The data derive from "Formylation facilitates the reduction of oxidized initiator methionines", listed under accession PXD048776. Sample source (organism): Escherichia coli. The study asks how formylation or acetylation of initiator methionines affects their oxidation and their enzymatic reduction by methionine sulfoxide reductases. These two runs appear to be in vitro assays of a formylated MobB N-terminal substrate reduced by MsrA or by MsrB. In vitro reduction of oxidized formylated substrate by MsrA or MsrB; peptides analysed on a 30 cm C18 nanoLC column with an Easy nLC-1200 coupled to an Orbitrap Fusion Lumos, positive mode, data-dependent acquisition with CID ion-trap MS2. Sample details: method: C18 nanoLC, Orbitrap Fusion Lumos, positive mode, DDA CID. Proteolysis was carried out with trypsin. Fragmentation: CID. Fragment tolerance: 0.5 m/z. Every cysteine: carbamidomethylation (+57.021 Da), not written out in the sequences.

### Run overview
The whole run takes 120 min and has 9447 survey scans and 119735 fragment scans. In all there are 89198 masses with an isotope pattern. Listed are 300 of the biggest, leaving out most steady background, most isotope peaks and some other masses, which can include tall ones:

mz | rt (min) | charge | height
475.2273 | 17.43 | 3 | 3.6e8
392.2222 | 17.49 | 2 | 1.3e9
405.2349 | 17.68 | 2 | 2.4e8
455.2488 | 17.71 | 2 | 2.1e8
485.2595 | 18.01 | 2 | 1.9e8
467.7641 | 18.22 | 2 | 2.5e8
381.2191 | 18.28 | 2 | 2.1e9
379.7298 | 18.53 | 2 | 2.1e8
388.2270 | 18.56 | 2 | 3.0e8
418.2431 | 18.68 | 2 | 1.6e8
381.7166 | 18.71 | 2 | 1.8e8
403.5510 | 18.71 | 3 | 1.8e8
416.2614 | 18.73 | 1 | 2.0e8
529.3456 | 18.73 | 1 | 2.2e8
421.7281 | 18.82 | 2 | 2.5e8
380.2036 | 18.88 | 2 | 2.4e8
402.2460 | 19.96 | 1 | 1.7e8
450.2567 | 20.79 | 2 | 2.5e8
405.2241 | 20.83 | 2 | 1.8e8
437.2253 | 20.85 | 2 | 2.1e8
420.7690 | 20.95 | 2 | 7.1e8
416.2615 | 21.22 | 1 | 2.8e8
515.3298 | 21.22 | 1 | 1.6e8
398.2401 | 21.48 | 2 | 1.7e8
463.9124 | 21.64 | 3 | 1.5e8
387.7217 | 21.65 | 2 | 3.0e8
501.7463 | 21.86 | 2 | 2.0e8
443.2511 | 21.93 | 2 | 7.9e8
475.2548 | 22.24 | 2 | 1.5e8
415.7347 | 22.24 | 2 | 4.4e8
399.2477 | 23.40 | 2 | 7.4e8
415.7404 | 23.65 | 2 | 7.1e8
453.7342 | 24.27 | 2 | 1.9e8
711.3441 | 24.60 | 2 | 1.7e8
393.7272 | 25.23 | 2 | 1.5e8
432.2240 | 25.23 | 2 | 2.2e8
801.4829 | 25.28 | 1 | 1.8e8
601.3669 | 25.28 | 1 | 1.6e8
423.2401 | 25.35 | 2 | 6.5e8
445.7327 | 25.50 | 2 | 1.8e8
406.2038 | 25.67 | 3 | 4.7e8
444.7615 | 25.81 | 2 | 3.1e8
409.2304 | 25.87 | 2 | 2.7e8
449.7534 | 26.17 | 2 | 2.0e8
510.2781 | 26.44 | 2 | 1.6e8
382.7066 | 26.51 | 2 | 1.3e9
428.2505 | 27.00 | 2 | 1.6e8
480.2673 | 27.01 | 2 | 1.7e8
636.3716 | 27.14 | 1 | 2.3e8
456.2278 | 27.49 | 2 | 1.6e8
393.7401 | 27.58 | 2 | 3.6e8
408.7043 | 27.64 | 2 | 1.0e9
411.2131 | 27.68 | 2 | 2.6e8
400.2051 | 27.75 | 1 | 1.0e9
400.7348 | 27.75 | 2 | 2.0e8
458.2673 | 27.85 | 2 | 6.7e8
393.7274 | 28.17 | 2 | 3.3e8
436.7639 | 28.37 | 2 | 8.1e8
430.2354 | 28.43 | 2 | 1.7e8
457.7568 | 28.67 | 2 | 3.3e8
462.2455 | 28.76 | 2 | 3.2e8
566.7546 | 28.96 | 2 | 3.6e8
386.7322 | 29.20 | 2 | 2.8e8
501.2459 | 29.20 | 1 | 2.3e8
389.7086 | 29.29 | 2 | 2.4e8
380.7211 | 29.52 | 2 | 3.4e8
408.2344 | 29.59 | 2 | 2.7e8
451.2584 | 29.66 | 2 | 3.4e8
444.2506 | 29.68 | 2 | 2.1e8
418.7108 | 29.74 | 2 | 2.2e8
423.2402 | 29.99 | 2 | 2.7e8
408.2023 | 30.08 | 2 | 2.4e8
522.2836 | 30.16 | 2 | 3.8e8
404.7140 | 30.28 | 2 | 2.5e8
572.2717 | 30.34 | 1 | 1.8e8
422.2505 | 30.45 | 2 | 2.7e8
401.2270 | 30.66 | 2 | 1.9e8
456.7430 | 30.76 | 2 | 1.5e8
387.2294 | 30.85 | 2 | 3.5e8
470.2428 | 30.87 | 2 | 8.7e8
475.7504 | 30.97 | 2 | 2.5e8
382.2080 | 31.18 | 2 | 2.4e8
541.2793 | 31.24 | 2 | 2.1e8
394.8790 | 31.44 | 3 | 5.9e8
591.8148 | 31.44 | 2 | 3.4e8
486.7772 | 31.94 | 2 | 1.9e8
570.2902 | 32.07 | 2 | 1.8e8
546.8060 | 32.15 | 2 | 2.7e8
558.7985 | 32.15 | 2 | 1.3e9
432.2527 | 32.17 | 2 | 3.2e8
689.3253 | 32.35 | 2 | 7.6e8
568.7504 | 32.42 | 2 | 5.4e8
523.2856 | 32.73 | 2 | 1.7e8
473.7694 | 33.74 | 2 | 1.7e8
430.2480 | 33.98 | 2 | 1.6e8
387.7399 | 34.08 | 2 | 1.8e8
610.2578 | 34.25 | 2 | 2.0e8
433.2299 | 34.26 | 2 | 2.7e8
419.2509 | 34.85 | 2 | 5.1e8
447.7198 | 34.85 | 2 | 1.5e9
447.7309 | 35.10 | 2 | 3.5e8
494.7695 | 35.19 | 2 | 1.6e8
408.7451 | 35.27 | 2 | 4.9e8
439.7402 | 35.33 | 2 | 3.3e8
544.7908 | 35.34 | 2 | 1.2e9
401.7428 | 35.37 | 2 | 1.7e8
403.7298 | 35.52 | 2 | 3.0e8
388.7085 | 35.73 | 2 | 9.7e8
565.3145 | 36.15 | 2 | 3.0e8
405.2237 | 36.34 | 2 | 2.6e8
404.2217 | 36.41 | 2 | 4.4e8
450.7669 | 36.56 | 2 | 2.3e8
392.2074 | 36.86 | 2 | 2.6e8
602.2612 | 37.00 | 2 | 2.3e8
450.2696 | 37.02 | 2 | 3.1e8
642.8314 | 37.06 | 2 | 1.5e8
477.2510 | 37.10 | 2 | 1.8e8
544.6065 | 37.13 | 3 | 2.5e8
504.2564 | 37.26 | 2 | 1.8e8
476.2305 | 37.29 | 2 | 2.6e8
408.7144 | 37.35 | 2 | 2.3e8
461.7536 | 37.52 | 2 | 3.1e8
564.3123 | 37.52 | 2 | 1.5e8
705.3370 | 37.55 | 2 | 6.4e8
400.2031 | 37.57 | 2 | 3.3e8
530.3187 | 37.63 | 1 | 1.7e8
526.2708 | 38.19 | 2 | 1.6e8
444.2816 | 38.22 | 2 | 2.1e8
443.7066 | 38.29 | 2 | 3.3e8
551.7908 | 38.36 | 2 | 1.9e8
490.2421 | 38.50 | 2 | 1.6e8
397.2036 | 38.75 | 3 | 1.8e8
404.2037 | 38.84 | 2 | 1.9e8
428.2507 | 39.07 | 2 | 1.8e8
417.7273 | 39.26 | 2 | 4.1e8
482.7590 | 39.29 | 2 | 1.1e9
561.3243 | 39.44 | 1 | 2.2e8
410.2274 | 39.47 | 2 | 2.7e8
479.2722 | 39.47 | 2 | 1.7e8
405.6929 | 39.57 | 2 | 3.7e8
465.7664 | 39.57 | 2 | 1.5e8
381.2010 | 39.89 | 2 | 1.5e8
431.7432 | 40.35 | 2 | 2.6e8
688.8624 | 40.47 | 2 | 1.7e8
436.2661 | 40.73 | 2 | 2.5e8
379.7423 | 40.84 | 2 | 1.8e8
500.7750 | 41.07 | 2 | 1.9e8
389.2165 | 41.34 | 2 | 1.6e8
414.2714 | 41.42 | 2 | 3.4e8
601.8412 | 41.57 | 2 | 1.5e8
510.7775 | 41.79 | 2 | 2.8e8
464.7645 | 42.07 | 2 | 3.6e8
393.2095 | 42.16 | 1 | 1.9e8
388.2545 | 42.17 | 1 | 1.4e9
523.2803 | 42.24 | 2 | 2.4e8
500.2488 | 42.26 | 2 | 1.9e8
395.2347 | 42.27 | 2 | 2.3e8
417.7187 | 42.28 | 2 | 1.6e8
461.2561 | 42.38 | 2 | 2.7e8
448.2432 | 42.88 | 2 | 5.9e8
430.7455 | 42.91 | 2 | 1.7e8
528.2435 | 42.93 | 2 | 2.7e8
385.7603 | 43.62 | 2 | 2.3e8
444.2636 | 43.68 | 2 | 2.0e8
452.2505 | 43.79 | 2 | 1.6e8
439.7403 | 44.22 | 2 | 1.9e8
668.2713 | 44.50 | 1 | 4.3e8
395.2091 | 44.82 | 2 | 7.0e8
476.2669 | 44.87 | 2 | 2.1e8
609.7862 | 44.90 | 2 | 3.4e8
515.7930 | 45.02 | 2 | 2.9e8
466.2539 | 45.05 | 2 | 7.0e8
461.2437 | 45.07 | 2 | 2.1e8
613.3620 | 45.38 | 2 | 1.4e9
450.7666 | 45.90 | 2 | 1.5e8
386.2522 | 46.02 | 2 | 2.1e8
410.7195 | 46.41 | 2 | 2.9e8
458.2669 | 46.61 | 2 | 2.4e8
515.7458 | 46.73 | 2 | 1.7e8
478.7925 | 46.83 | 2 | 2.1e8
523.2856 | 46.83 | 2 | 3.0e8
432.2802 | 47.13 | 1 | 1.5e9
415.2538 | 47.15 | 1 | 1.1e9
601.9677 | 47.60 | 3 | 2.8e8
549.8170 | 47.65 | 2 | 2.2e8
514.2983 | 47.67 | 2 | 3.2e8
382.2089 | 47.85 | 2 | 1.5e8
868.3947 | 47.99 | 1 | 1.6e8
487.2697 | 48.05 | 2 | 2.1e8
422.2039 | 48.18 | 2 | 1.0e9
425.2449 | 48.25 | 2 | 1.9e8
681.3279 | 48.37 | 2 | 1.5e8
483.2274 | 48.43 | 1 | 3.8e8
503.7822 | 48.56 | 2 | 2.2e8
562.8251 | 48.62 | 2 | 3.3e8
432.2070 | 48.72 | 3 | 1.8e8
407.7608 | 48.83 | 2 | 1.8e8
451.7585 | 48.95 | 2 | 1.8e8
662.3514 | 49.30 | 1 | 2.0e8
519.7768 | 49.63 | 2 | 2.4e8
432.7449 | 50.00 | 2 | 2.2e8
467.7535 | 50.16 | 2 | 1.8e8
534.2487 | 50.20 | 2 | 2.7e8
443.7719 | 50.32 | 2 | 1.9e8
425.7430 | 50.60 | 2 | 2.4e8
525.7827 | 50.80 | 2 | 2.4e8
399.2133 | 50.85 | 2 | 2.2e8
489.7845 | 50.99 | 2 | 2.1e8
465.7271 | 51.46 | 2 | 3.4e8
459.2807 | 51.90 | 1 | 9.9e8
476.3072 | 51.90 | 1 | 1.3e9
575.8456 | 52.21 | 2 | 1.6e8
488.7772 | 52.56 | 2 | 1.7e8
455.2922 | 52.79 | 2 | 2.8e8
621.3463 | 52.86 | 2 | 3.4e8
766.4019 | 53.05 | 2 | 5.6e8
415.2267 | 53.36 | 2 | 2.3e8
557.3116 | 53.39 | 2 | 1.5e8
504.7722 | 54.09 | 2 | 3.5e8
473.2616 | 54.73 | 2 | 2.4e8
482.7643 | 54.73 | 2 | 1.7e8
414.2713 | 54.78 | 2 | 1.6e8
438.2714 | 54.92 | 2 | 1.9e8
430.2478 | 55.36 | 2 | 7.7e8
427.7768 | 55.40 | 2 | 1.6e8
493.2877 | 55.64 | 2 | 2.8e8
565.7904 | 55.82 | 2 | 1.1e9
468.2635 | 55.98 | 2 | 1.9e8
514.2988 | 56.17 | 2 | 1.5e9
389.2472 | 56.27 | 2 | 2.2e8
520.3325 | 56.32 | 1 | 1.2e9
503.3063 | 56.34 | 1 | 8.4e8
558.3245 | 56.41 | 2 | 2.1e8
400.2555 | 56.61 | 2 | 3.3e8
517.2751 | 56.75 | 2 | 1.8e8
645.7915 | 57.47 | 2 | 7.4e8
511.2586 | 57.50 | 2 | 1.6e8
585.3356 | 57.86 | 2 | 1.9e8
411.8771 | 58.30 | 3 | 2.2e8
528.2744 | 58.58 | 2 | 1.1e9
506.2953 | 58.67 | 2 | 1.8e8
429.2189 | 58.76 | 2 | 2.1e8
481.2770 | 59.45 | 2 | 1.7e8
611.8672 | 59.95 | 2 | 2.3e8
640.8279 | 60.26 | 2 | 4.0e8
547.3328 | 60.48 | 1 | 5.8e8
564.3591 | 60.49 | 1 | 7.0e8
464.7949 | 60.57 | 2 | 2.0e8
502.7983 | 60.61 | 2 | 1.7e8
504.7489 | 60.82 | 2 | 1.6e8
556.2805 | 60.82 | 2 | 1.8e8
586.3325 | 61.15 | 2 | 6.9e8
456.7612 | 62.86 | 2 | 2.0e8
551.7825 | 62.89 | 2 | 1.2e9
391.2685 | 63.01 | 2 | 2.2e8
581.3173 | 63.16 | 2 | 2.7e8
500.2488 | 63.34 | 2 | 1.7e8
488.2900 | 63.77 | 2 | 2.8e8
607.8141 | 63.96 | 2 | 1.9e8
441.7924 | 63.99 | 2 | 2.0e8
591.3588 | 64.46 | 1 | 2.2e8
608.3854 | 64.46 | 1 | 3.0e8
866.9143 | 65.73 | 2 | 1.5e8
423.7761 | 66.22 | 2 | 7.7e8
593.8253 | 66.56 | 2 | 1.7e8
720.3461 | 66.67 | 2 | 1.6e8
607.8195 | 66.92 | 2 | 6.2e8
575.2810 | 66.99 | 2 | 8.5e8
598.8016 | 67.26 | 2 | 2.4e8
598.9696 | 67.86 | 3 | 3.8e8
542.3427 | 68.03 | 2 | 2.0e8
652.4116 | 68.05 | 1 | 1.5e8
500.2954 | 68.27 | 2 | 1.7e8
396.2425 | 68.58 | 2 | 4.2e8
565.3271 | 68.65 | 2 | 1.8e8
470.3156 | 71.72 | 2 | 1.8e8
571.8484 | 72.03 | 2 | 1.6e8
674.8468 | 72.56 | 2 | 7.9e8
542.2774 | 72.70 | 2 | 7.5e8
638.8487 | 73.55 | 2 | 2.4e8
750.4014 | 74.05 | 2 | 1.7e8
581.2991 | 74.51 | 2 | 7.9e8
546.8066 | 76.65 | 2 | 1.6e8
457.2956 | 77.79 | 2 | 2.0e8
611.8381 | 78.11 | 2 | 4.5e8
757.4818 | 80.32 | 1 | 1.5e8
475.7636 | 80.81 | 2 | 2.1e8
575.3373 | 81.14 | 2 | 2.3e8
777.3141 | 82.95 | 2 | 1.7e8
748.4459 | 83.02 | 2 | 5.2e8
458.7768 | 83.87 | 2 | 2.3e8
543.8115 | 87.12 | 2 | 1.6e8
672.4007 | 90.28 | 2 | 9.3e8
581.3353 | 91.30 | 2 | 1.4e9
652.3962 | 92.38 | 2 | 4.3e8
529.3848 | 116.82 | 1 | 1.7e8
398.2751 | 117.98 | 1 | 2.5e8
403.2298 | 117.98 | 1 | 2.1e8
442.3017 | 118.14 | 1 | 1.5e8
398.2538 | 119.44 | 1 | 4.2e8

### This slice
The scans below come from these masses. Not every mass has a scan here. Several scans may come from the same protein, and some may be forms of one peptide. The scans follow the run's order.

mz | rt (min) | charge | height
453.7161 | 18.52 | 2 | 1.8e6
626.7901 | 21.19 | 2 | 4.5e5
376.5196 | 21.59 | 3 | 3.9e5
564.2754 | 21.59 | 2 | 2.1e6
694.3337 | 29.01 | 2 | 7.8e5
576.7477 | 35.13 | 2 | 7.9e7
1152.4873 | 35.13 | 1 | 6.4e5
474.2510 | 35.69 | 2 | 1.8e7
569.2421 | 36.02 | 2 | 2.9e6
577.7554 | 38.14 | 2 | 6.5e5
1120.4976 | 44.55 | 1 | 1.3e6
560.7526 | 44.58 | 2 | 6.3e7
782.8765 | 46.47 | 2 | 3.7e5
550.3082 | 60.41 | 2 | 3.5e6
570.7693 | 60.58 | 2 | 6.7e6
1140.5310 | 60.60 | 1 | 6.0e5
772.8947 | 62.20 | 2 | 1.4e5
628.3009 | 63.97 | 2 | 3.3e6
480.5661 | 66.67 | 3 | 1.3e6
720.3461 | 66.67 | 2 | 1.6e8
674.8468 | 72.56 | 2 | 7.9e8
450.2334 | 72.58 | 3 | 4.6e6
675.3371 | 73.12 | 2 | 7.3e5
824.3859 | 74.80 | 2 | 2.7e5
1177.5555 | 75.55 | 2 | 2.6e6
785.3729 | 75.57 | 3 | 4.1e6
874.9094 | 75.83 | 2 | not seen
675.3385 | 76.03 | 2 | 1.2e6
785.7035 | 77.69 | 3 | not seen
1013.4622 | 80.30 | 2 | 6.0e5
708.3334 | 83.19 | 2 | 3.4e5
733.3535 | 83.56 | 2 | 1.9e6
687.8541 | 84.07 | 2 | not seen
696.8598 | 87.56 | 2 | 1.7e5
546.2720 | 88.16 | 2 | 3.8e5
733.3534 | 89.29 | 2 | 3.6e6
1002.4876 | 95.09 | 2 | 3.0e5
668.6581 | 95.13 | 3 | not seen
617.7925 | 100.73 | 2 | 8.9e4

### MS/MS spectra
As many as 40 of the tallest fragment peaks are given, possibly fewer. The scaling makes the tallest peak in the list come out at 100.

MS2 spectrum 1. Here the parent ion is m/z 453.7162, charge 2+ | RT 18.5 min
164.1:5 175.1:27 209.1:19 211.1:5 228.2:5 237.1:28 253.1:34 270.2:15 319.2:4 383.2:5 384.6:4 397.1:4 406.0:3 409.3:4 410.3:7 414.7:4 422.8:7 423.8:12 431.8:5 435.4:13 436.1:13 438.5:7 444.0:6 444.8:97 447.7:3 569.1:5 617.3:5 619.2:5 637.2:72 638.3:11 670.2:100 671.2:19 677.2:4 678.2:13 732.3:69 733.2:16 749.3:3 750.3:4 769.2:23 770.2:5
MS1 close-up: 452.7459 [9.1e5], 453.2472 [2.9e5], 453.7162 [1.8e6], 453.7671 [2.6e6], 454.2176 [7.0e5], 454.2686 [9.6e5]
Best hit: HVTCAYR [0.99]
From: Glutamate synthase [NADPH] small chain (gltD, P09832)
Matched peaks:
mz,ion
670.2,y5
444.8,p-H2O++
732.3,b6
237.1,b2
175.1,y1
769.2,y6
209.1,a2
671.2,y5 M+1
733.2,b6 M+1
770.2,y6 M+1

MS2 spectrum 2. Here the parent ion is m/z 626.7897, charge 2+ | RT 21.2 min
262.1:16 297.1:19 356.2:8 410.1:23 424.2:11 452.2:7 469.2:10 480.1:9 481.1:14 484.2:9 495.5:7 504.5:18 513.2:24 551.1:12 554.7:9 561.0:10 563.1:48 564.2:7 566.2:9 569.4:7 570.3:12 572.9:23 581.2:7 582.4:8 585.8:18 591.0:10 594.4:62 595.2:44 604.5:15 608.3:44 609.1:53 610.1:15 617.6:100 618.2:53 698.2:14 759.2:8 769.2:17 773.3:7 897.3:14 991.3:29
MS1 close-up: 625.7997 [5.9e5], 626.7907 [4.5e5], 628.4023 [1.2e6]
Best hit: INQQAM(+15.99)AW(+31.99)SR [0.90]
From: tRNA-2-methylthio-N(6)-dimethylallyladenosine synthase (miaB, P0AEI3)
Matched peaks:
mz,ion
617.6,p-H2O++
991.3,b8
513.2,y8++
769.2,y6
262.1,y2
897.3,y7
698.2,y5
551.1,y4
570.3,y9++
484.2,b4
480.1,y3
356.2,b3
773.3,b7

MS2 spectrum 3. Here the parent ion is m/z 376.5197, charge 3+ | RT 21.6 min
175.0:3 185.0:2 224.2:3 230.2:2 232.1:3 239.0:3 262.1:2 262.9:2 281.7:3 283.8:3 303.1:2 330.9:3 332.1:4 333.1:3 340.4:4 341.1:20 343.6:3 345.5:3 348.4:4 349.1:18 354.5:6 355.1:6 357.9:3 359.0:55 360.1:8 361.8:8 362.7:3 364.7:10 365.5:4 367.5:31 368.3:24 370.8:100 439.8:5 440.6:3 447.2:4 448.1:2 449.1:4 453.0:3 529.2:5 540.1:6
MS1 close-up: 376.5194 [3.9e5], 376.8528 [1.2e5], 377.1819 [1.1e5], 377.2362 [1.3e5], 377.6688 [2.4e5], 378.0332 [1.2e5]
Best hit: HSVELDSQGR [0.98]
From: Glutamate synthase [NADPH] small chain (gltD, P09832)
Matched peaks:
mz,ion
370.8,p-H2O+++
341.1,b6++
447.2,y4
232.1,y2
175.0,y1

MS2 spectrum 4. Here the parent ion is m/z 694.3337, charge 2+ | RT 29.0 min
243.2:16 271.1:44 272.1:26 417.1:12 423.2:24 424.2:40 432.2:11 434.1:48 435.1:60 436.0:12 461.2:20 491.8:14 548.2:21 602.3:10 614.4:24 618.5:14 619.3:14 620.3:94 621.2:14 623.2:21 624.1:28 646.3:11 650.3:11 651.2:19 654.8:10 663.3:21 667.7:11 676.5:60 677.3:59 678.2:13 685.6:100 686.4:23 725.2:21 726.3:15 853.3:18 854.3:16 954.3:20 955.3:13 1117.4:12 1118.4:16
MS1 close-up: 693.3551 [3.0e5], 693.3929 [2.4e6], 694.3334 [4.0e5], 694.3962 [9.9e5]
Best hit: AAQYTQTYNATR [0.99]
From: Outer membrane porin C (ompC, P06996)
Matched peaks:
mz,ion
685.6,p-H2O++
434.1,b4
271.1,b3
624.1,y5
725.2,y6
623.2,y10++
663.3,b6
954.3,y8
461.2,y4
853.3,y7
243.2,a3
955.3,y8 M+1
417.1,b4-NH3
1117.4,y9
646.3,b6-NH3

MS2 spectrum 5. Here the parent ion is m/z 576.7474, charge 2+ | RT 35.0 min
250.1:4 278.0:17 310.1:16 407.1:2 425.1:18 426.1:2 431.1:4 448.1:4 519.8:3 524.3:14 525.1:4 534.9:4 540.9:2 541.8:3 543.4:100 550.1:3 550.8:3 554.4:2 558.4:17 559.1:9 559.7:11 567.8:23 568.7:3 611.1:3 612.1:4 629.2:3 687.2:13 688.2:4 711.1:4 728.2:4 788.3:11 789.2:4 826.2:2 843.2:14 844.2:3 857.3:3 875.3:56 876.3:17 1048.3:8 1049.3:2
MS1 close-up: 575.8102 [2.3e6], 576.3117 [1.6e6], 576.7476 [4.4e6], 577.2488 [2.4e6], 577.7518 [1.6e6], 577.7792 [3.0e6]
Best hit: NM(+31.99)STYVDYK [0.90]
From: Outer membrane porin C (ompC, P06996) (or a close relative)
Matched peaks:
mz,ion
875.3,y7
567.8,p-H2O++
425.1,y3
876.3,y7 M+1
278.0,b2
310.1,y2
524.3,y4
843.2,b7
687.2,y5
788.3,y6
711.1,b6-NH3
612.1,b5-NH3
250.1,a2
525.1,y4 M+1
789.2,y6 M+1
448.1,b4-H2O
688.2,y5 M+1
728.2,b6
519.8,y8++
857.3,y7-H2O
844.2,b7 M+1
629.2,b5
611.1,b5-H2O
407.1,y3-H2O
426.1,y3 M+1
826.2,b7-NH3

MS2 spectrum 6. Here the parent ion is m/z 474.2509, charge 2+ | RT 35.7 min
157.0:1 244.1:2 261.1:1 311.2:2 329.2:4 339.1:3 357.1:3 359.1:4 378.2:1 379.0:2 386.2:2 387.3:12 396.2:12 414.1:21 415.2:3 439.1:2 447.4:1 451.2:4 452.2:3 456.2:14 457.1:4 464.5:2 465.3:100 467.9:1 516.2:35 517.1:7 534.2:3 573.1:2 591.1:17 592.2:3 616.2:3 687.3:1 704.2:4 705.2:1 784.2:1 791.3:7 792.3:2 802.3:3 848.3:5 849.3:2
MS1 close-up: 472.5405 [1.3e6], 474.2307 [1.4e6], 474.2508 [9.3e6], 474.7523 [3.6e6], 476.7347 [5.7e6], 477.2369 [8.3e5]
Best hit: VGSLGW(+15.99)ANK [0.90]
From: Outer membrane porin C (ompC, P06996)
Matched peaks:
mz,ion
465.3,p-H2O++
516.2,y4-H2O
414.1,b5
591.1,y5
387.3,y7-H2O++
396.2,b5-H2O or y7++
791.3,y7
848.3,y8
329.2,a4
704.2,y6
592.2,y5 M+1
339.1,b4-H2O
415.2,b5 M+1
616.2,b6
534.2,y4
357.1,b4
386.2,a5
792.3,y7 M+1
849.3,y8 M+1
261.1,y2
157.0,b2
705.2,y6 M+1

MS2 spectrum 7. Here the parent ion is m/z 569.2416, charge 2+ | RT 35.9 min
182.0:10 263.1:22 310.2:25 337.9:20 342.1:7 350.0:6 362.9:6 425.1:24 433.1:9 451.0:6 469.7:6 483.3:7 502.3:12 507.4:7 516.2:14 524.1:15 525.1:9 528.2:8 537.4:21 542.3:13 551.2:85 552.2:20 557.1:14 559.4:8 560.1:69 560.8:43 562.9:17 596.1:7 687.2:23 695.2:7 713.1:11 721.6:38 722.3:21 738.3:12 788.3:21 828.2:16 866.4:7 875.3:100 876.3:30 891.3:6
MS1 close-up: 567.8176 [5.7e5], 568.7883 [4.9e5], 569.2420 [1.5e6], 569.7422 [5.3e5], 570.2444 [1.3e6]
Against scan 5, this peptide measures about 15.01 Da lighter. Shared peaks include scan 5's y2, y3, y4, y5, y6 and y7. Shifted by that mass: scan 5's b6 to 713.1, b7 to 828.2.
Best hit: N(+0.98)M(+15.99)STYVDYK [0.99]
From: Outer membrane porin C (ompC, P06996) (or a close relative)
Matched peaks:
mz,ion
875.3,y7
560.1,p-H2O++
876.3,y7 M+1
310.2,y2
425.1,y3
687.2,y5
263.1,b2 or y4++
788.3,y6
828.2,b7
524.1,y4
713.1,b6
433.1,b4-H2O
695.2,b6-H2O
596.1,b5-H2O
350.0,b3
451.0,b4

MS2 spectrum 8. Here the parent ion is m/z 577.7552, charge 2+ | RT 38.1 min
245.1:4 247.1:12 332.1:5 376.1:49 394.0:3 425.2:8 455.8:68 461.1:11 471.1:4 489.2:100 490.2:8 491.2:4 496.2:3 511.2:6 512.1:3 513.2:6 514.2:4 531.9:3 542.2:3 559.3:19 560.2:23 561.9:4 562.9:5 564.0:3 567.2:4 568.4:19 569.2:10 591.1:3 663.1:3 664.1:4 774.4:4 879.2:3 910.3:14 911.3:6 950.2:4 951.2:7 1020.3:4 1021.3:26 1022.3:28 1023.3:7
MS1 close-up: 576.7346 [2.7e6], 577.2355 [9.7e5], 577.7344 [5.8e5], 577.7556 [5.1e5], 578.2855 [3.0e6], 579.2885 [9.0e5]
Best hit: DEPFVSM(+15.99)EGK [0.90]
From: Glutamate synthase [NADPH] small chain (gltD, P09832)
Matched peaks:
mz,ion
489.2,b4
455.8,y8++
1022.3,y9-NH3
1021.3,y9-H2O
560.2,a5
568.4,p-H2O++
910.3,y8
461.1,a4
490.2,b4 M+1
951.2,b8
1023.3,y9-NH3 M+1
911.3,y8 M+1
471.1,b4-H2O
245.1,b2
567.2,y5

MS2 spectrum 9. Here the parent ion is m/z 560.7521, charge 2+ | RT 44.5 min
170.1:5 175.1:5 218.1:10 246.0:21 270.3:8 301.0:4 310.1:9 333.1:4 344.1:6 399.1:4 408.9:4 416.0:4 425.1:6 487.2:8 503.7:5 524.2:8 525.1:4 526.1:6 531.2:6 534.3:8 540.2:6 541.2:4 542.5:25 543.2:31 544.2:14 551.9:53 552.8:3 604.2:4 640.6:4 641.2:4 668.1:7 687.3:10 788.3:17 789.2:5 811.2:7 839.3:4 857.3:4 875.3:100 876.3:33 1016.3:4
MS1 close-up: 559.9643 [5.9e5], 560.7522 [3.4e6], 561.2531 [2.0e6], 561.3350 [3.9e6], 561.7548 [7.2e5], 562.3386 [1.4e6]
Relative to scan 5, the neutral mass is about 31.99 Da lighter. Recurring here: scan 5's y2, y3, y4, y5, y6 and y7. Moved by the same mass, divided by the ion's charge: scan 5's b2 to 246.0, b7 to 811.2, y8++ to 503.7.
Best hit: NMSTYVDYK [0.99]
From: Outer membrane porin C (ompC, P06996) (or a close relative)
Matched peaks:
mz,ion
875.3,y7
551.9,p-H2O++
876.3,y7 M+1
246.0,b2
788.3,y6
218.1,a2
687.3,y5
310.1,y2
524.2,y4
811.2,b7
344.1,y5++
425.1,y3
789.2,y6 M+1
503.7,y8++
333.1,b3
857.3,y7-H2O
416.0,b4-H2O

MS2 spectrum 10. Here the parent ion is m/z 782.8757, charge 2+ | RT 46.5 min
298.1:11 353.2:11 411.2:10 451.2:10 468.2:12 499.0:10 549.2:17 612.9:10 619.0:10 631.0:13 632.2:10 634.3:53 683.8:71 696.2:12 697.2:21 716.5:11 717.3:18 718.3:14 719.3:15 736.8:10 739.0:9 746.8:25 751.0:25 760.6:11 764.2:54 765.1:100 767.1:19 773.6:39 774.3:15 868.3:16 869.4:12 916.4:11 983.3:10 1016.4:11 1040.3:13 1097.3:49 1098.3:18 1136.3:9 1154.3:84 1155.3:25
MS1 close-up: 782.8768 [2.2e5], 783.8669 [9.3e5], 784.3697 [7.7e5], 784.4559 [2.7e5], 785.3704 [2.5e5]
Best hit: VVVLGGGDTAM(+15.99)DCVR [0.99]
From: Glutamate synthase [NADPH] small chain (gltD, P09832) (or a close relative)
Matched peaks:
mz,ion
1154.3,y11
683.8,y13++
634.3,y12++
1097.3,y10
773.6,p-H2O++
1155.3,y11 M+1
697.2,b8
767.1,y6
1098.3,y10 M+1
549.2,y4
868.3,y7
1040.3,y9
869.4,b10
696.2,y5
468.2,b5
298.1,b3
1016.4,b11
411.2,b4
983.3,y8
1136.3,y11-H2O

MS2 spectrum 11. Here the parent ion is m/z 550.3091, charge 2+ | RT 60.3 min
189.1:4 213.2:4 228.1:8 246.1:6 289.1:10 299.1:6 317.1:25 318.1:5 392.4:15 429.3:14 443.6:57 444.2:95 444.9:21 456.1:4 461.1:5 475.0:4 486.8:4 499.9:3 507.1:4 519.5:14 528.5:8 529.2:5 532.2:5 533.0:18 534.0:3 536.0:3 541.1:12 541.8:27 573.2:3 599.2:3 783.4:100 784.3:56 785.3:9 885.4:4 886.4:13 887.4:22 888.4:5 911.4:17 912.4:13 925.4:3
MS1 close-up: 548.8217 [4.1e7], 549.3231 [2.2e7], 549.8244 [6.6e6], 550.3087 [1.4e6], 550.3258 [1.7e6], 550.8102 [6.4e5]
Best hit: TSGAPLEGLVR [0.99]
From: tRNA pseudouridine synthase B (truB, P60342)
Matched peaks:
mz,ion
783.4,y7
444.2,y4
784.3,y7 M+1
317.1,b4
911.4,y9
392.4,y7++
912.4,y9 M+1
541.1,p-H2O++
289.1,a4
228.1,b3-H2O
246.1,b3
299.1,b4-H2O
456.1,y9++
189.1,b2
573.2,y5
499.9,y10++
925.4,b10

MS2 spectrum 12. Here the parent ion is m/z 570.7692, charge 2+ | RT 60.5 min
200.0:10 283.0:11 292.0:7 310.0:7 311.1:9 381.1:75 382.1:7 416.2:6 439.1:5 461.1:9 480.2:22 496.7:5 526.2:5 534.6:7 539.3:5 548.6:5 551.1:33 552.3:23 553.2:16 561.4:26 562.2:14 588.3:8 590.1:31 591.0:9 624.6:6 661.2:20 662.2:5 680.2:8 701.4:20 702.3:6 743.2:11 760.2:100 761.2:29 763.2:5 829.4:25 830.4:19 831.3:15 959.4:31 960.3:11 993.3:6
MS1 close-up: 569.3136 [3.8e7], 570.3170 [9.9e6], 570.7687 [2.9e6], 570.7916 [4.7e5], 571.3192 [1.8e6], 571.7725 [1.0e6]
Best hit: AQNFEAVAQY [0.99]
From: Outer membrane porin C (ompC, P06996) (or a close relative)
Matched peaks:
mz,ion
760.2,b7
381.1,y3
551.1,y5
959.4,b9
590.1,b5
761.2,b7 M+1
480.2,y4
661.2,b6
743.2,b7-NH3
960.3,b9 M+1
200.0,b2
461.1,b4
591.0,b5 M+1
680.2,y6
310.0,y2
292.0,y2-H2O
382.1,y3 M+1

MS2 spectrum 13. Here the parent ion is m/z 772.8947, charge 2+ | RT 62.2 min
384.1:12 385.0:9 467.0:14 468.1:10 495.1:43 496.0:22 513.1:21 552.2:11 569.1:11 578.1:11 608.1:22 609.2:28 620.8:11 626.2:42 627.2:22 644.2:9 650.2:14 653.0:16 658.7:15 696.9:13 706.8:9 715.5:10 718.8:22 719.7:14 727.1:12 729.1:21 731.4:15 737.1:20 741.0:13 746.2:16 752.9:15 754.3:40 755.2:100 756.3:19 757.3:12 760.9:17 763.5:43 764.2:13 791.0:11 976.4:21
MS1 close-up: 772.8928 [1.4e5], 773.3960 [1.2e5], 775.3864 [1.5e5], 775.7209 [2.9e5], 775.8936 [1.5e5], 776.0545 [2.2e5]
Best hit: no confident match

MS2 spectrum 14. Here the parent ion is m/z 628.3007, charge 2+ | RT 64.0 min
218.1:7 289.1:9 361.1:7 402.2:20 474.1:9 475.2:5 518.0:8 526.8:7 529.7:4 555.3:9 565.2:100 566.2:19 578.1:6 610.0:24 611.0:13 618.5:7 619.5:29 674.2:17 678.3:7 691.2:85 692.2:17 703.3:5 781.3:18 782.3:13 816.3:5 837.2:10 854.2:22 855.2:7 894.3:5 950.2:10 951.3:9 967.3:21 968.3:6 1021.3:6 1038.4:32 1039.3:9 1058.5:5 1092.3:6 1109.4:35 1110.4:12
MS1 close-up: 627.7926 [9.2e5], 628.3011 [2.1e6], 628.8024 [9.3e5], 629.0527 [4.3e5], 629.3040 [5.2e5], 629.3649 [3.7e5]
Best hit: YDANNIYLAAQ [0.99]
From: Outer membrane porin C (ompC, P06996)
Matched peaks:
mz,ion
565.2,y5
691.2,b6
1109.4,b10
1038.4,b9
619.5,p-H2O++
854.2,b7
967.3,b8
402.2,y4
566.2,y5 M+1
692.2,b6 M+1
674.2,b6-NH3
1110.4,b10 M+1
950.2,b8-NH3
837.2,b7-NH3
289.1,y3
1039.3,b9 M+1
855.2,b7 M+1
218.1,y2
678.3,y6
968.3,b8 M+1
578.1,b5
1021.3,b9-NH3

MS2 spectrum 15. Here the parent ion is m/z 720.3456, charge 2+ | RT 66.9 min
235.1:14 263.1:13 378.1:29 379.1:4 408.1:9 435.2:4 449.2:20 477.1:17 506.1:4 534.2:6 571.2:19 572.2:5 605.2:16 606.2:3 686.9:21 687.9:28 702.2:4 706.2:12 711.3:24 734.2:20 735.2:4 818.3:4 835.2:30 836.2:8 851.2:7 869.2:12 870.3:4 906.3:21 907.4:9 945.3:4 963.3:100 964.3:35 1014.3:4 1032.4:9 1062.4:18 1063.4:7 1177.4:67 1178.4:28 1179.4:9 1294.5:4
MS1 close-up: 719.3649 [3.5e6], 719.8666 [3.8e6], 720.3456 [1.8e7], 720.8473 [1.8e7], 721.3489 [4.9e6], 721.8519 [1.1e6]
Best hit: YVDVGATYYFNK [0.99]
From: Outer membrane porin C (ompC, P06996) (or a close relative)
Matched peaks:
mz,ion
963.3,y8
1177.4,y10
964.3,y8 M+1
835.2,y6
378.1,b3
1178.4,y10 M+1
711.3,p-H2O++
906.3,y7
734.2,y5
449.2,a4
571.2,y4
1062.4,y9
477.1,b4
605.2,b6
235.1,a2
263.1,b2
706.2,b7
869.2,b8
1032.4,b9
408.1,y3
907.4,y7 M+1
836.2,y6 M+1
1063.4,y9 M+1
851.2,b8-H2O
534.2,b5
572.2,y4 M+1
506.1,a5
379.1,b3 M+1
735.2,y5 M+1
945.3,y8-H2O
818.3,y6-NH3
870.3,b8 M+1
1014.3,b9-H2O
606.2,b6 M+1

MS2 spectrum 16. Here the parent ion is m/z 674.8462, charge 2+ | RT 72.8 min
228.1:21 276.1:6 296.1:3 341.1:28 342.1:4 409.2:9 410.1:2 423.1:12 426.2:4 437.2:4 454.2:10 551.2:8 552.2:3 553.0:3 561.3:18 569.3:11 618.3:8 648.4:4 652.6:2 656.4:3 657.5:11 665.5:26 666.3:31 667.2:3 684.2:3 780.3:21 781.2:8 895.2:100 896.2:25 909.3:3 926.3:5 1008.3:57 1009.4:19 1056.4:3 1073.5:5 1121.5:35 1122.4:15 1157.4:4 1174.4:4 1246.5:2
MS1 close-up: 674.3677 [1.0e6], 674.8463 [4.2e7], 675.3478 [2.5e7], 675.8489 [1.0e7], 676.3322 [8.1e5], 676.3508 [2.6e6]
Best hit: INLLDDNQFTR [0.99]
From: Outer membrane porin C (ompC, P06996)
Matched peaks:
mz,ion
895.2,y7
1008.3,y8
1121.5,y9
341.1,b3
665.5,p-H2O++
896.2,y7 M+1
780.3,y6
228.1,b2
1009.4,y8 M+1
561.3,y9++
1122.4,y9 M+1
423.1,y3
569.3,b5
454.2,b4
551.2,y4
781.2,y6 M+1
618.3,y10++
276.1,y2
926.3,b8
1073.5,b9
426.2,a4
648.4,y5-NH3
1174.4,b10
1157.4,b10-NH3
437.2,b4-NH3
1056.4,b9-NH3
909.3,b8-NH3
684.2,b6

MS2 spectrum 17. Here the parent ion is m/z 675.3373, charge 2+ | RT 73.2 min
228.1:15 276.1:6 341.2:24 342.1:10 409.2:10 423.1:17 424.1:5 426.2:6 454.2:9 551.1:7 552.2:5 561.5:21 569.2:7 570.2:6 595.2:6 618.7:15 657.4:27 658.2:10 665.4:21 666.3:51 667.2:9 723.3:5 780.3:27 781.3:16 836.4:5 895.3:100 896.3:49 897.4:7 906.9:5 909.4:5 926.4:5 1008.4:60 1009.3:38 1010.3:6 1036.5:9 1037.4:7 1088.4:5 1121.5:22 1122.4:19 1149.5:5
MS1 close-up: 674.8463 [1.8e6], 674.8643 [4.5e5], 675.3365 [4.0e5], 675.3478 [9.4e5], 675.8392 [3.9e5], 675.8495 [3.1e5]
Against scan 16, this peptide measures about 0.98 Da heavier. Shared peaks include scan 16's b2, b3, b4, b5, y2, y3, y4 and y10++.
Best hit: INLLDDN(+0.98)QFTR [0.50]; alternatively INLLDDNQ(+0.98)FTR [0.35]
From: Outer membrane porin C (ompC, P06996)
Matched peaks (top candidate):
mz,ion
896.3,y7
341.2,b3
1122.4,y9
423.1,y3
781.3,y6 or b7-H2O
228.1,b2
618.7,y10++
454.2,b4
551.1,y4
897.4,y7 M+1
569.2,b5
276.1,y2
426.2,a4
909.4,b8-H2O
424.1,y3 M+1

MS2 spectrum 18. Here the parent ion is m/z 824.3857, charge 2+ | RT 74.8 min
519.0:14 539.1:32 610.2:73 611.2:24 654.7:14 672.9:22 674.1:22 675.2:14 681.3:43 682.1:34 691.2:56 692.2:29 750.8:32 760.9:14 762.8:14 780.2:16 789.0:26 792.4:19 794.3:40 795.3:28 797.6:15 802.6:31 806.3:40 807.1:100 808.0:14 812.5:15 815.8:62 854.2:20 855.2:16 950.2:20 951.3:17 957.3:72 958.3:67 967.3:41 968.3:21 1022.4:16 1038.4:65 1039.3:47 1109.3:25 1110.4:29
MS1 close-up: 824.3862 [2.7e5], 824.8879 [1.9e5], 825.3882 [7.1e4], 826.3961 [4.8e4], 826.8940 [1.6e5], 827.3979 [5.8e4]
Compared with scan 14, the neutral mass is about 392.17 Da heavier. Shared peaks include that scan's b6, b7, b8, b9 and b10. Shifted by that mass: that scan's y2 to 610.2 (y5 here), y3 to 681.3 (y6 here), y4 to 794.3 (y7 here), y5 to 957.3 (y8 here).
Best hit: YDANNIYLAAQYTQ [0.80]
From: Outer membrane porin C (ompC, P06996), if the peptide is right
Matched peaks:
mz,ion
610.2,y5
957.3,y8
1038.4,b9
691.2,b6
1039.3,b9 M+1
681.3,y6
967.3,b8
794.3,y7
539.1,y4
692.2,b6 M+1
1109.3,b10
611.2,y5 M+1
968.3,b8 M+1
854.2,b7

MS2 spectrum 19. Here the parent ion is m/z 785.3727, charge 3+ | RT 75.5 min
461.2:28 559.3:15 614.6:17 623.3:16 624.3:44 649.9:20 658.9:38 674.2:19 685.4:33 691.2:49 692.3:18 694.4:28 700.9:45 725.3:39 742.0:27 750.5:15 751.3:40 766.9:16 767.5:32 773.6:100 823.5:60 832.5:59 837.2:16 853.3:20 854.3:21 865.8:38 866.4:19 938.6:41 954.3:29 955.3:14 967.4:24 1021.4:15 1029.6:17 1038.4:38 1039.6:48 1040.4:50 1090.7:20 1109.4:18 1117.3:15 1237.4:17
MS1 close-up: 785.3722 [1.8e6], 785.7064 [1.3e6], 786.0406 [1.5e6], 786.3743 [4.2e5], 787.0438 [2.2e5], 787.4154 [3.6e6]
Against scan 4, the neutral mass is about 966.44 Da heavier. Recurring here: that scan's y4, y5, y6, y7, y8, y9 and y10++. Moved by the same mass: that scan's b3 to 1237.4 (b11 here).
Best hit: YDANNIYLAAQYTQTYNATR [0.99]
From: Outer membrane porin C (ompC, P06996)
Matched peaks:
mz,ion
832.5,y14++
1040.4,b18++
691.2,b6
700.9,b12++
624.3,y5
938.6,b16-H2O++
751.3,b13++ or y13++
725.3,y6
1038.4,b9 or y18++
658.9,y11++
865.8,b15++
954.3,y8
694.4,y12++
461.2,y4
967.4,b8
854.3,b7
853.3,y7
649.9,y11-H2O++
1090.7,b19++
674.2,b6-NH3
1109.4,b10
692.3,b6 M+1
1237.4,b11
1029.6,y18-H2O++
623.3,y10++
837.2,b7-NH3
1021.4,b9-NH3
559.3,y9++
1117.3,y9
955.3,y8 M+1

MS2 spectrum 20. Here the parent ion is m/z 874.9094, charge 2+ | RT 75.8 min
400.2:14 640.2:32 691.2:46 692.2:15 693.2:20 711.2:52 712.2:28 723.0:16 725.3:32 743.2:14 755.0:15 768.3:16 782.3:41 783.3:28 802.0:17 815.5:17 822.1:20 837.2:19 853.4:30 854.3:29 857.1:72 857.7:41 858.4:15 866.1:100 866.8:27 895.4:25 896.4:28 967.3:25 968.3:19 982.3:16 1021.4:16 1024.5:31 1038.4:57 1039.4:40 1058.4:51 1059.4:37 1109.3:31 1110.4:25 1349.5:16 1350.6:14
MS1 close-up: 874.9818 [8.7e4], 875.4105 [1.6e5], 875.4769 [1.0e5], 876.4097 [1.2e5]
Compared with scan 14, the neutral mass is about 493.22 Da heavier. Recurring here: that scan's b6, b7, b8, b9 and b10. Shifted by that mass: scan 14's y2 to 711.2 (y6 here), y3 to 782.3 (y7 here), y4 to 895.4 (y8 here), y5 to 1058.4 (y9 here).
Best hit: YDANNIYLAAQYTQT [0.90]
From: Outer membrane porin C (ompC, P06996)
Matched peaks:
mz,ion
866.1,p-H2O++
1038.4,b9
711.2,y6
1058.4,y9
691.2,b6
782.3,y7
1039.4,b9 M+1
1059.4,y9 M+1
640.2,y5
1109.3,b10
854.3,b7
712.2,y6 M+1
866.8,p-NH3++
967.3,b8
1110.4,b10 M+1
895.4,y8
693.2,y6-H2O
837.2,b7-NH3
968.3,b8 M+1
1021.4,b9-NH3
692.2,b6 M+1

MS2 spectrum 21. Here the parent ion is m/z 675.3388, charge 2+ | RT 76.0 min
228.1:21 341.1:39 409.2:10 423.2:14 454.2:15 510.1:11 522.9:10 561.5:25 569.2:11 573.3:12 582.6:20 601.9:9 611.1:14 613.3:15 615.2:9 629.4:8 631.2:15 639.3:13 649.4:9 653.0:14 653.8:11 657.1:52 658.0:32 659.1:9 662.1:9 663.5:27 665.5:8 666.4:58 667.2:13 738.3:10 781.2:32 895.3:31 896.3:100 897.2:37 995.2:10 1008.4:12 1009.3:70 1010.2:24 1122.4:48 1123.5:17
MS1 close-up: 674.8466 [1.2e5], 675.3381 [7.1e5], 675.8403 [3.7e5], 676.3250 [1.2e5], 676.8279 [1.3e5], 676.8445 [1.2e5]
Compared with scan 16, this peptide measures about 0.99 Da heavier. Recurring here: scan 16's b2, b3, b4, b5 and y3.
Best hit: INLLDDN(+0.98)QFTR [0.60]; alternatively INLLDDNQ(+0.98)FTR [0.35]
From: Outer membrane porin C (ompC, P06996)
Matched peaks (top candidate):
mz,ion
896.3,y7
1009.3,y8
1122.4,y9
341.1,b3
897.2,y7 M+1
781.2,y6
1010.2,y8 M+1
228.1,b2
1123.5,y9 M+1
454.2,b4
423.2,y3
569.2,b5

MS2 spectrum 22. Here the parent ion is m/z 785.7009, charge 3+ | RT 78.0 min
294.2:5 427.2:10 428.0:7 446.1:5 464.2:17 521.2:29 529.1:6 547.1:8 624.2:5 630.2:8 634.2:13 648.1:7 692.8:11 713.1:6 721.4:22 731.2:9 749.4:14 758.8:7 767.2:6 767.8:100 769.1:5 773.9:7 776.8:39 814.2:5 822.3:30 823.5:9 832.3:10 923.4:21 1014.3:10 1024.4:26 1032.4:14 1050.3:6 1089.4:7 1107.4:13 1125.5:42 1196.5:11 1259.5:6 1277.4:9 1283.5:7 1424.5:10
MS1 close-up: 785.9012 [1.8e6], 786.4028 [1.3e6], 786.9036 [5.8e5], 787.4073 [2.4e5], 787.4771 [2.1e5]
Best hit: unidentified

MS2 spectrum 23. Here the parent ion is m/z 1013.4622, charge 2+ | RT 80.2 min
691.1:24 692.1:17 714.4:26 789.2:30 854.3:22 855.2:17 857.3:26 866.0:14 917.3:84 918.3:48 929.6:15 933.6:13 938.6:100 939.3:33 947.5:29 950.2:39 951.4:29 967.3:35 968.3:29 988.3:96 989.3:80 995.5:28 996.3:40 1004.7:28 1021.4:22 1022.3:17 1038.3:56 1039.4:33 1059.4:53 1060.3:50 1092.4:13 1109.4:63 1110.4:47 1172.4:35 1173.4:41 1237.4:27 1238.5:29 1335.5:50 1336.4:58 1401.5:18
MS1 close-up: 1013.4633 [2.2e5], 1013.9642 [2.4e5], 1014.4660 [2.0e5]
Compared with scan 20, this peptide measures about 277.11 Da heavier. Recurring here: that scan's b6, b7, b8, b9 and b10. Shifted by that mass: that scan's y5 to 917.3 (y7 here), y6 to 988.3 (y8 here), y7 to 1059.4 (y9 here), y8 to 1172.4 (y10 here), y9 to 1335.5 (y11 here).
Best hit: YDANNIYLAAQYTQTYN [0.90]
From: Outer membrane porin C (ompC, P06996)
Matched peaks:
mz,ion
988.3,y8
917.3,y7
1109.4,b10
1038.3,b9
1059.4,y9
1335.5,y11
918.3,y7 M+1
1110.4,b10 M+1
967.3,b8
1172.4,y10
1039.4,b9 M+1
789.2,y6
1237.4,b11
691.1,b6
1021.4,b9-NH3
854.3,b7
1022.3,b9-NH3 M+1
1092.4,b10-NH3

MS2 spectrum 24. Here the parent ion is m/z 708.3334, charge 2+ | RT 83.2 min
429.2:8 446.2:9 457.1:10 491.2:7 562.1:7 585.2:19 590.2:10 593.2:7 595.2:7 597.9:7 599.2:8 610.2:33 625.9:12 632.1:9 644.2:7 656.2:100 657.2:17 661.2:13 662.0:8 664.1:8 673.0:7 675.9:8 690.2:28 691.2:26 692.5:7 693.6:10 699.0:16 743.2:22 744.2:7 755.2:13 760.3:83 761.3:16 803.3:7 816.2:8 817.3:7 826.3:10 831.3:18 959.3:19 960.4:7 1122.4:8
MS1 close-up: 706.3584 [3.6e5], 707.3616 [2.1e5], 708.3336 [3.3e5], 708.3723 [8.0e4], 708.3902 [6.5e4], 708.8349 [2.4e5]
Against scan 12, this peptide measures about 275.13 Da heavier. Shared peaks include scan 12's b5, b6, b7 and b9. Shifted by that mass: that scan's y2 to 585.2 (y4 here), y3 to 656.2 (y5 here), y4 to 755.2 (y6 here), y5 to 826.3 (y7 here).
Best hit: AQNFEAVAQYQF [0.99]
From: Outer membrane porin C (ompC, P06996) (or a close relative)
Matched peaks:
mz,ion
656.2,y5
760.3,b7
743.2,b7-NH3
959.3,b9
585.2,y4
831.3,b8
657.2,y5 M+1
761.3,b7 M+1
755.2,y6
661.2,b6
826.3,y7
457.1,y3
590.2,b5
1122.4,b10
744.2,b7-NH3 M+1
562.1,a5
644.2,b6-NH3
803.3,a8
960.4,b9 M+1

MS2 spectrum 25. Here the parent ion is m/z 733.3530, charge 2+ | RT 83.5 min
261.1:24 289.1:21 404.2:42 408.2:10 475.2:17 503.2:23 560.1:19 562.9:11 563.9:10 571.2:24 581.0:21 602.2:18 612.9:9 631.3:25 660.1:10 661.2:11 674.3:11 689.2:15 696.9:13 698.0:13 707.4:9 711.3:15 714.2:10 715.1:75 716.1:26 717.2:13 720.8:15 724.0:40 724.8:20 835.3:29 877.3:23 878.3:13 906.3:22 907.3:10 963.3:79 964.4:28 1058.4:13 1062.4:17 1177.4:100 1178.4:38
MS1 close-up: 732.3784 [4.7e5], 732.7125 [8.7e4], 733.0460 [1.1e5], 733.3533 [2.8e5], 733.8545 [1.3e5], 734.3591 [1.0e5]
Relative to scan 15, this peptide measures about 26.01 Da heavier. Recurring here: that scan's y3, y4, y6, y7, y8, y9 and y10. Moved by the same mass: scan 15's b2 to 289.1, b3 to 404.2, b4 to 503.2, b5 to 560.1, b6 to 631.3.
Best hit: (+26.02)-YVDVGATYYFNK [0.85]
From: Outer membrane porin C (ompC, P06996) (or a close relative)
Matched peaks:
mz,ion
1177.4,y10
963.3,y8
404.2,b3
724.0,p-H2O++
1178.4,y10 M+1
835.3,y6
964.4,y8 M+1
631.3,b6
571.2,y4
261.1,y2 or a2
877.3,b8-H2O
503.2,b4
906.3,y7
289.1,b2
560.1,b5
1062.4,y9
475.2,a4
878.3,b8-H2O M+1
1058.4,b9
907.3,y7 M+1
714.2,b7-H2O
408.2,y3

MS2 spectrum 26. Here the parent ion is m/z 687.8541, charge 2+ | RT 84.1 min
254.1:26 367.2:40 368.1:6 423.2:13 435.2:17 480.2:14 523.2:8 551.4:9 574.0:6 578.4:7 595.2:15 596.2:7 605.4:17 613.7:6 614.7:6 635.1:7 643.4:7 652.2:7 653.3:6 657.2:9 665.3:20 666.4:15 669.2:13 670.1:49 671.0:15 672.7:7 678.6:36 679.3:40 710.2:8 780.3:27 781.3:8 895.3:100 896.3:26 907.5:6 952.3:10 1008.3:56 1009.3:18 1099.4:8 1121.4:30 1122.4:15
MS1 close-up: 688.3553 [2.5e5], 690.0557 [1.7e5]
Compared with scan 16, this peptide measures about 26.02 Da heavier. Recurring here: scan 16's y3, y6, y7, y8 and y9. Moved by the same mass: scan 16's b2 to 254.1, b3 to 367.2, b4 to 480.2, b5 to 595.2, b6 to 710.2.
Best hit: (+26.02)-INLLDDNQFTR [0.85]
From: Outer membrane porin C (ompC, P06996)
Matched peaks:
mz,ion
895.3,y7
1008.3,y8
367.2,b3
678.6,p-H2O++
1121.4,y9
780.3,y6
896.3,y7 M+1
254.1,b2
665.3,y5
1009.3,y8 M+1
595.2,b5
1122.4,y9 M+1
480.2,b4
423.2,y3
952.3,b8
781.3,y6 M+1
710.2,b6
1099.4,b9
596.2,b5 M+1
578.4,b5-NH3
368.1,b3 M+1

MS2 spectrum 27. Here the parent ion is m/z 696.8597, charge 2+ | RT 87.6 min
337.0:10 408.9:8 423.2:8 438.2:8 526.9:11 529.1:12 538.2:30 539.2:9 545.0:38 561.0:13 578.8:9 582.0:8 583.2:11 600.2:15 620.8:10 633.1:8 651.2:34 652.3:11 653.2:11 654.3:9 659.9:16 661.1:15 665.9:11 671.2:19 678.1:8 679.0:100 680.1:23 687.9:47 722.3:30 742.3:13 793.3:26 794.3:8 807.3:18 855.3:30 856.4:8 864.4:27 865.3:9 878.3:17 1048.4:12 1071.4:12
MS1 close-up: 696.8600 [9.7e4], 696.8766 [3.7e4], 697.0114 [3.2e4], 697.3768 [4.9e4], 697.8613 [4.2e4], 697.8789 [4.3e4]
Best hit: SAEQLAAALDTFR [0.99]
From: tRNA pseudouridine synthase B (truB, P60342)
Matched peaks:
mz,ion
687.9,p-H2O++
651.2,y5
855.3,b9
538.2,y4
722.3,y6
864.4,y8
793.3,y7
671.2,b7
600.2,b6
742.3,b8
1071.4,b11
529.1,b5
652.3,y5 M+1
583.2,b6-NH3
865.3,y8 M+1
539.2,y4 M+1
794.3,y7 M+1
856.4,b9 M+1
423.2,y3

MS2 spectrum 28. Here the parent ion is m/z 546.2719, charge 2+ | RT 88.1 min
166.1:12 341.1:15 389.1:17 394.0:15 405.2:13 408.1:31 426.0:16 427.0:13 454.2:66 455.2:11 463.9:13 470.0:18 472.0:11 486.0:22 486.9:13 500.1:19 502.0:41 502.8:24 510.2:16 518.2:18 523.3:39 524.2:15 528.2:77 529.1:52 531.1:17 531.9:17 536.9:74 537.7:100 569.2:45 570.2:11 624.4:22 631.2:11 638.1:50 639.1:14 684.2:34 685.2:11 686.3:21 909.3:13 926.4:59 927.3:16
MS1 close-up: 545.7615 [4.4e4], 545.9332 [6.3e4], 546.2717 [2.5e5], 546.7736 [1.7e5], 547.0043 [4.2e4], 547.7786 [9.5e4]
Compared with scan 16, this peptide measures about 257.15 Da lighter. Recurring here: scan 16's b3, b4, b5, b6 and b8. Shifted by that mass: scan 16's y3 to 166.1 (y1 here), y6 to 523.3 (y4 here), y7 to 638.1 (y5 here).
Best hit: INLLDDNQF [0.98]
From: Outer membrane porin C (ompC, P06996)
Matched peaks:
mz,ion
536.9,p-H2O++
454.2,b4
926.4,b8
638.1,y5
569.2,b5
523.3,y4
684.2,b6
408.1,y3
927.3,b8 M+1
341.1,b3
524.2,y4 M+1
639.1,y5 M+1
909.3,b8-NH3
166.1,y1
685.2,b6 M+1
570.2,b5 M+1
455.2,b4 M+1

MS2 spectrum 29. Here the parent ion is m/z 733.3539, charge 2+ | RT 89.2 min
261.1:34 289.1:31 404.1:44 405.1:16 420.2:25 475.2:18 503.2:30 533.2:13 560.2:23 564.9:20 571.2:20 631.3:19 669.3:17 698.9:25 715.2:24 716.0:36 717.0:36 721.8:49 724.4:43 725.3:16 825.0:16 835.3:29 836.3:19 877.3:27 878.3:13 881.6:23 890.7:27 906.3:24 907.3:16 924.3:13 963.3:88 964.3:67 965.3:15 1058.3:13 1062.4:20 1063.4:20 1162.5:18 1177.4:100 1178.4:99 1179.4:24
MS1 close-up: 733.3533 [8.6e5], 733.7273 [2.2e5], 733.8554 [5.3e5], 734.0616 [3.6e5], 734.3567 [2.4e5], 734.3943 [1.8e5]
Same precursor as scan 25, but 6 min later. Recurring here: scan 25's b6, b9, y4, y6, y7, y8, y9 and y10.
Best hit: (+26.02)-YVDVGATYYFNK [0.85]
From: Outer membrane porin C (ompC, P06996) (or a close relative)
Matched peaks:
mz,ion
1177.4,y10
963.3,y8
964.3,y8 M+1
404.1,b3
724.4,p-H2O++
261.1,y2 or a2
289.1,b2
503.2,b4
835.3,y6
877.3,b8-H2O
906.3,y7
560.2,b5
571.2,y4
1062.4,y9
631.3,b6
836.3,y6 M+1
475.2,a4
405.1,b3 M+1
907.3,y7 M+1
1058.3,b9
878.3,b8-H2O M+1

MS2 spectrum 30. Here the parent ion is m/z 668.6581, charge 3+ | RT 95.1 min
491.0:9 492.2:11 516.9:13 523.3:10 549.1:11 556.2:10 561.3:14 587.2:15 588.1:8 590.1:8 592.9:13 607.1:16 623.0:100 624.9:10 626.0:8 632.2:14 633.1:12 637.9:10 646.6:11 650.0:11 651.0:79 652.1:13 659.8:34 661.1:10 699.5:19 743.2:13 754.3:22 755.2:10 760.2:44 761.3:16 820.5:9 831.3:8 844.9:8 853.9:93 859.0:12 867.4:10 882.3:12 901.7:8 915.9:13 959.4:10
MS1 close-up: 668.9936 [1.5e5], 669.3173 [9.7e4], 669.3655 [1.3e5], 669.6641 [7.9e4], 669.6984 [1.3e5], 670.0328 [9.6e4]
Relative to scan 24, the neutral mass is about 588.30 Da heavier. Recurring here: that scan's b5, b6, b7, b8 and b9.
Best hit: AQNFEAVAQYQFDFGLR [0.99]
From: Outer membrane porin C (ompC, P06996) (or a close relative)
Matched peaks:
mz,ion
623.0,y10++
760.2,b7
754.3,y6
607.1,y5
761.3,b7 M+1
587.2,y9++
743.2,b7-NH3
882.3,y7
859.0,b15++
492.2,y4
523.3,y8++
959.4,b9
755.2,y6 M+1
661.1,b6
831.3,b8
590.1,b5

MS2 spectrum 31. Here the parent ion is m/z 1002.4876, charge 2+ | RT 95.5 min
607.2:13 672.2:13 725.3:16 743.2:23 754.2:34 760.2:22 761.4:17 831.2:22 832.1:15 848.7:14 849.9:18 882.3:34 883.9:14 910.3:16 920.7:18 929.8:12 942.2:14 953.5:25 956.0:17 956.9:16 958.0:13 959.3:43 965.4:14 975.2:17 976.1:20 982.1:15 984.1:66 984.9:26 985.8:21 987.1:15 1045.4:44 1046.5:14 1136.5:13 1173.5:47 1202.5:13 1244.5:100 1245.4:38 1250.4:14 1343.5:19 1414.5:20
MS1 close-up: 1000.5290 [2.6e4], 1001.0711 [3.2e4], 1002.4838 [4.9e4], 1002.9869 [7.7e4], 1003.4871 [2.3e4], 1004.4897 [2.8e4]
The same neutral mass as scan 30, in a different charge state and at about the same time. The peaks in common include scan 30's b7, b8, b9, y5, y6 and y7.
Best hit: AQNFEAVAQYQFDFGLR [0.99]
From: Outer membrane porin C (ompC, P06996) (or a close relative)
Matched peaks:
mz,ion
1244.5,y10
1173.5,y9
1045.4,y8
959.3,b9
1245.4,y10 M+1
882.3,y7
754.2,y6
743.2,b7-NH3
760.2,b7
831.2,b8
1414.5,y12
1343.5,y11
832.1,b8 M+1
942.2,b9-NH3
1250.4,b11
1046.5,y8 M+1
672.2,y11++
607.2,y5

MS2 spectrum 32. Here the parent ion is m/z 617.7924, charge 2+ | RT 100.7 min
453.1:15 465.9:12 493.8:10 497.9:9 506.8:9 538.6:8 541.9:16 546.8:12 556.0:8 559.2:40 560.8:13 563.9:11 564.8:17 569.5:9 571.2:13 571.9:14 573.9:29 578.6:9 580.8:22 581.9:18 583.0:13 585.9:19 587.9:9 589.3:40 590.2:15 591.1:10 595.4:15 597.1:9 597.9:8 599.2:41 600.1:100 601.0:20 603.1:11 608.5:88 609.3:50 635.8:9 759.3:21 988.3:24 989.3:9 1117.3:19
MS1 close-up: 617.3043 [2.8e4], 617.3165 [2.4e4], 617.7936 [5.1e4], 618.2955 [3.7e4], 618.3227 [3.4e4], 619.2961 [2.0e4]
Best hit: AADGIM(+15.99)NWLEV [0.90]
From: Glutamate synthase [NADPH] small chain (gltD, P09832)
Matched peaks:
mz,ion
608.5,p-H2O++
988.3,b9
1117.3,b10
989.3,b9 M+1

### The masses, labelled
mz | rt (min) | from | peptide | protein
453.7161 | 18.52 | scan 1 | HVTCAYR | gltD
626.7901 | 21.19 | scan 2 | INQQAM(+15.99)AW(+31.99)SR | miaB
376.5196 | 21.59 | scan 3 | HSVELDSQGR | gltD
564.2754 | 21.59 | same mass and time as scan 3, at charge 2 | HSVELDSQGR | gltD
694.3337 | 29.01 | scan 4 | AAQYTQTYNATR | ompC
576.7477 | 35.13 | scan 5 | NM(+31.99)STYVDYK | ompC (or a close relative)
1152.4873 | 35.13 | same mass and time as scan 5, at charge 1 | NM(+31.99)STYVDYK | ompC (or a close relative)
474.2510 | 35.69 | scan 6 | VGSLGW(+15.99)ANK | ompC
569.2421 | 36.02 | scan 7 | N(+0.98)M(+15.99)STYVDYK | ompC (or a close relative)
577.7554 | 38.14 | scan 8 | DEPFVSM(+15.99)EGK | gltD
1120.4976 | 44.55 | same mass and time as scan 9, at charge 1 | NMSTYVDYK | ompC (or a close relative)
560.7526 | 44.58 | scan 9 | NMSTYVDYK | ompC (or a close relative)
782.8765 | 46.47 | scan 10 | VVVLGGGDTAM(+15.99)DCVR | gltD (or a close relative)
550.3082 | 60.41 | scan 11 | TSGAPLEGLVR | truB
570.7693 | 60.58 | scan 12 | AQNFEAVAQY | ompC (or a close relative)
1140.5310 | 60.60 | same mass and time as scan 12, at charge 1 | AQNFEAVAQY | ompC (or a close relative)
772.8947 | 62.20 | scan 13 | unlabelled | -
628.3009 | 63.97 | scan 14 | YDANNIYLAAQ | ompC
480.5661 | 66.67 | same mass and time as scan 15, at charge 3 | YVDVGATYYFNK | ompC (or a close relative)
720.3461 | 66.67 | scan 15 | YVDVGATYYFNK | ompC (or a close relative)
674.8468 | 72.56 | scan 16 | INLLDDNQFTR | ompC
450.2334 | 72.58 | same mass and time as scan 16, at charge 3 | INLLDDNQFTR | ompC
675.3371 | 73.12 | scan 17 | INLLDDN(+0.98)QFTR (site uncertain) | ompC
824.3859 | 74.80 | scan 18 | YDANNIYLAAQYTQ (uncertain) | ompC, if the peptide is right
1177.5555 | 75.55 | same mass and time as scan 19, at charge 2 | YDANNIYLAAQYTQTYNATR | ompC
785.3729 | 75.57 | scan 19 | YDANNIYLAAQYTQTYNATR | ompC
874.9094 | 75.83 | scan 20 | YDANNIYLAAQYTQT | ompC
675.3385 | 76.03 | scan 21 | INLLDDN(+0.98)QFTR (site uncertain) | ompC
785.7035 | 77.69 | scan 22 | unlabelled | -
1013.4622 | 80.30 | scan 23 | YDANNIYLAAQYTQTYN | ompC
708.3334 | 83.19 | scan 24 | AQNFEAVAQYQF | ompC (or a close relative)
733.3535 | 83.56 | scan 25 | (+26.02)-YVDVGATYYFNK | ompC (or a close relative)
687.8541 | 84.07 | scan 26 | (+26.02)-INLLDDNQFTR | ompC
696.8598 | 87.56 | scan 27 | SAEQLAAALDTFR | truB
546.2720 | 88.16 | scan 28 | INLLDDNQF | ompC
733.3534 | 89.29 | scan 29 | (+26.02)-YVDVGATYYFNK | ompC (or a close relative)
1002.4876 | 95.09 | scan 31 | AQNFEAVAQYQFDFGLR | ompC (or a close relative)
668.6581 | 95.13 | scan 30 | AQNFEAVAQYQFDFGLR | ompC (or a close relative)
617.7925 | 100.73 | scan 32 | AADGIM(+15.99)NWLEV | gltD

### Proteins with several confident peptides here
- Scans 1, 3, 8, 10 and 32: 5 peptides of Glutamate synthase [NADPH] small chain (gltD, P09832). These scans cover residues 279-288, 290-304, 313-319, 412-421 and 462-472 of its 472 residues. 1 of the peptides could also come from a close relative.
- Scans 4, 5, 6, 7, 9, 12, 14, 15, 16, 17, 19, 20, 21, 23, 24, 25, 26, 28, 29, 30 and 31: 13 peptides of Outer membrane porin C (ompC, P06996). These scans cover residues 248-293 and 318-349 of its 367 residues. 5 of the peptides could also come from a close relative. Scan 18 may belong here too.
- Scans 11 and 27: 2 peptides of tRNA pseudouridine synthase B (truB, P60342). These scans cover residues 104-116 and 272-282 of its 314 residues.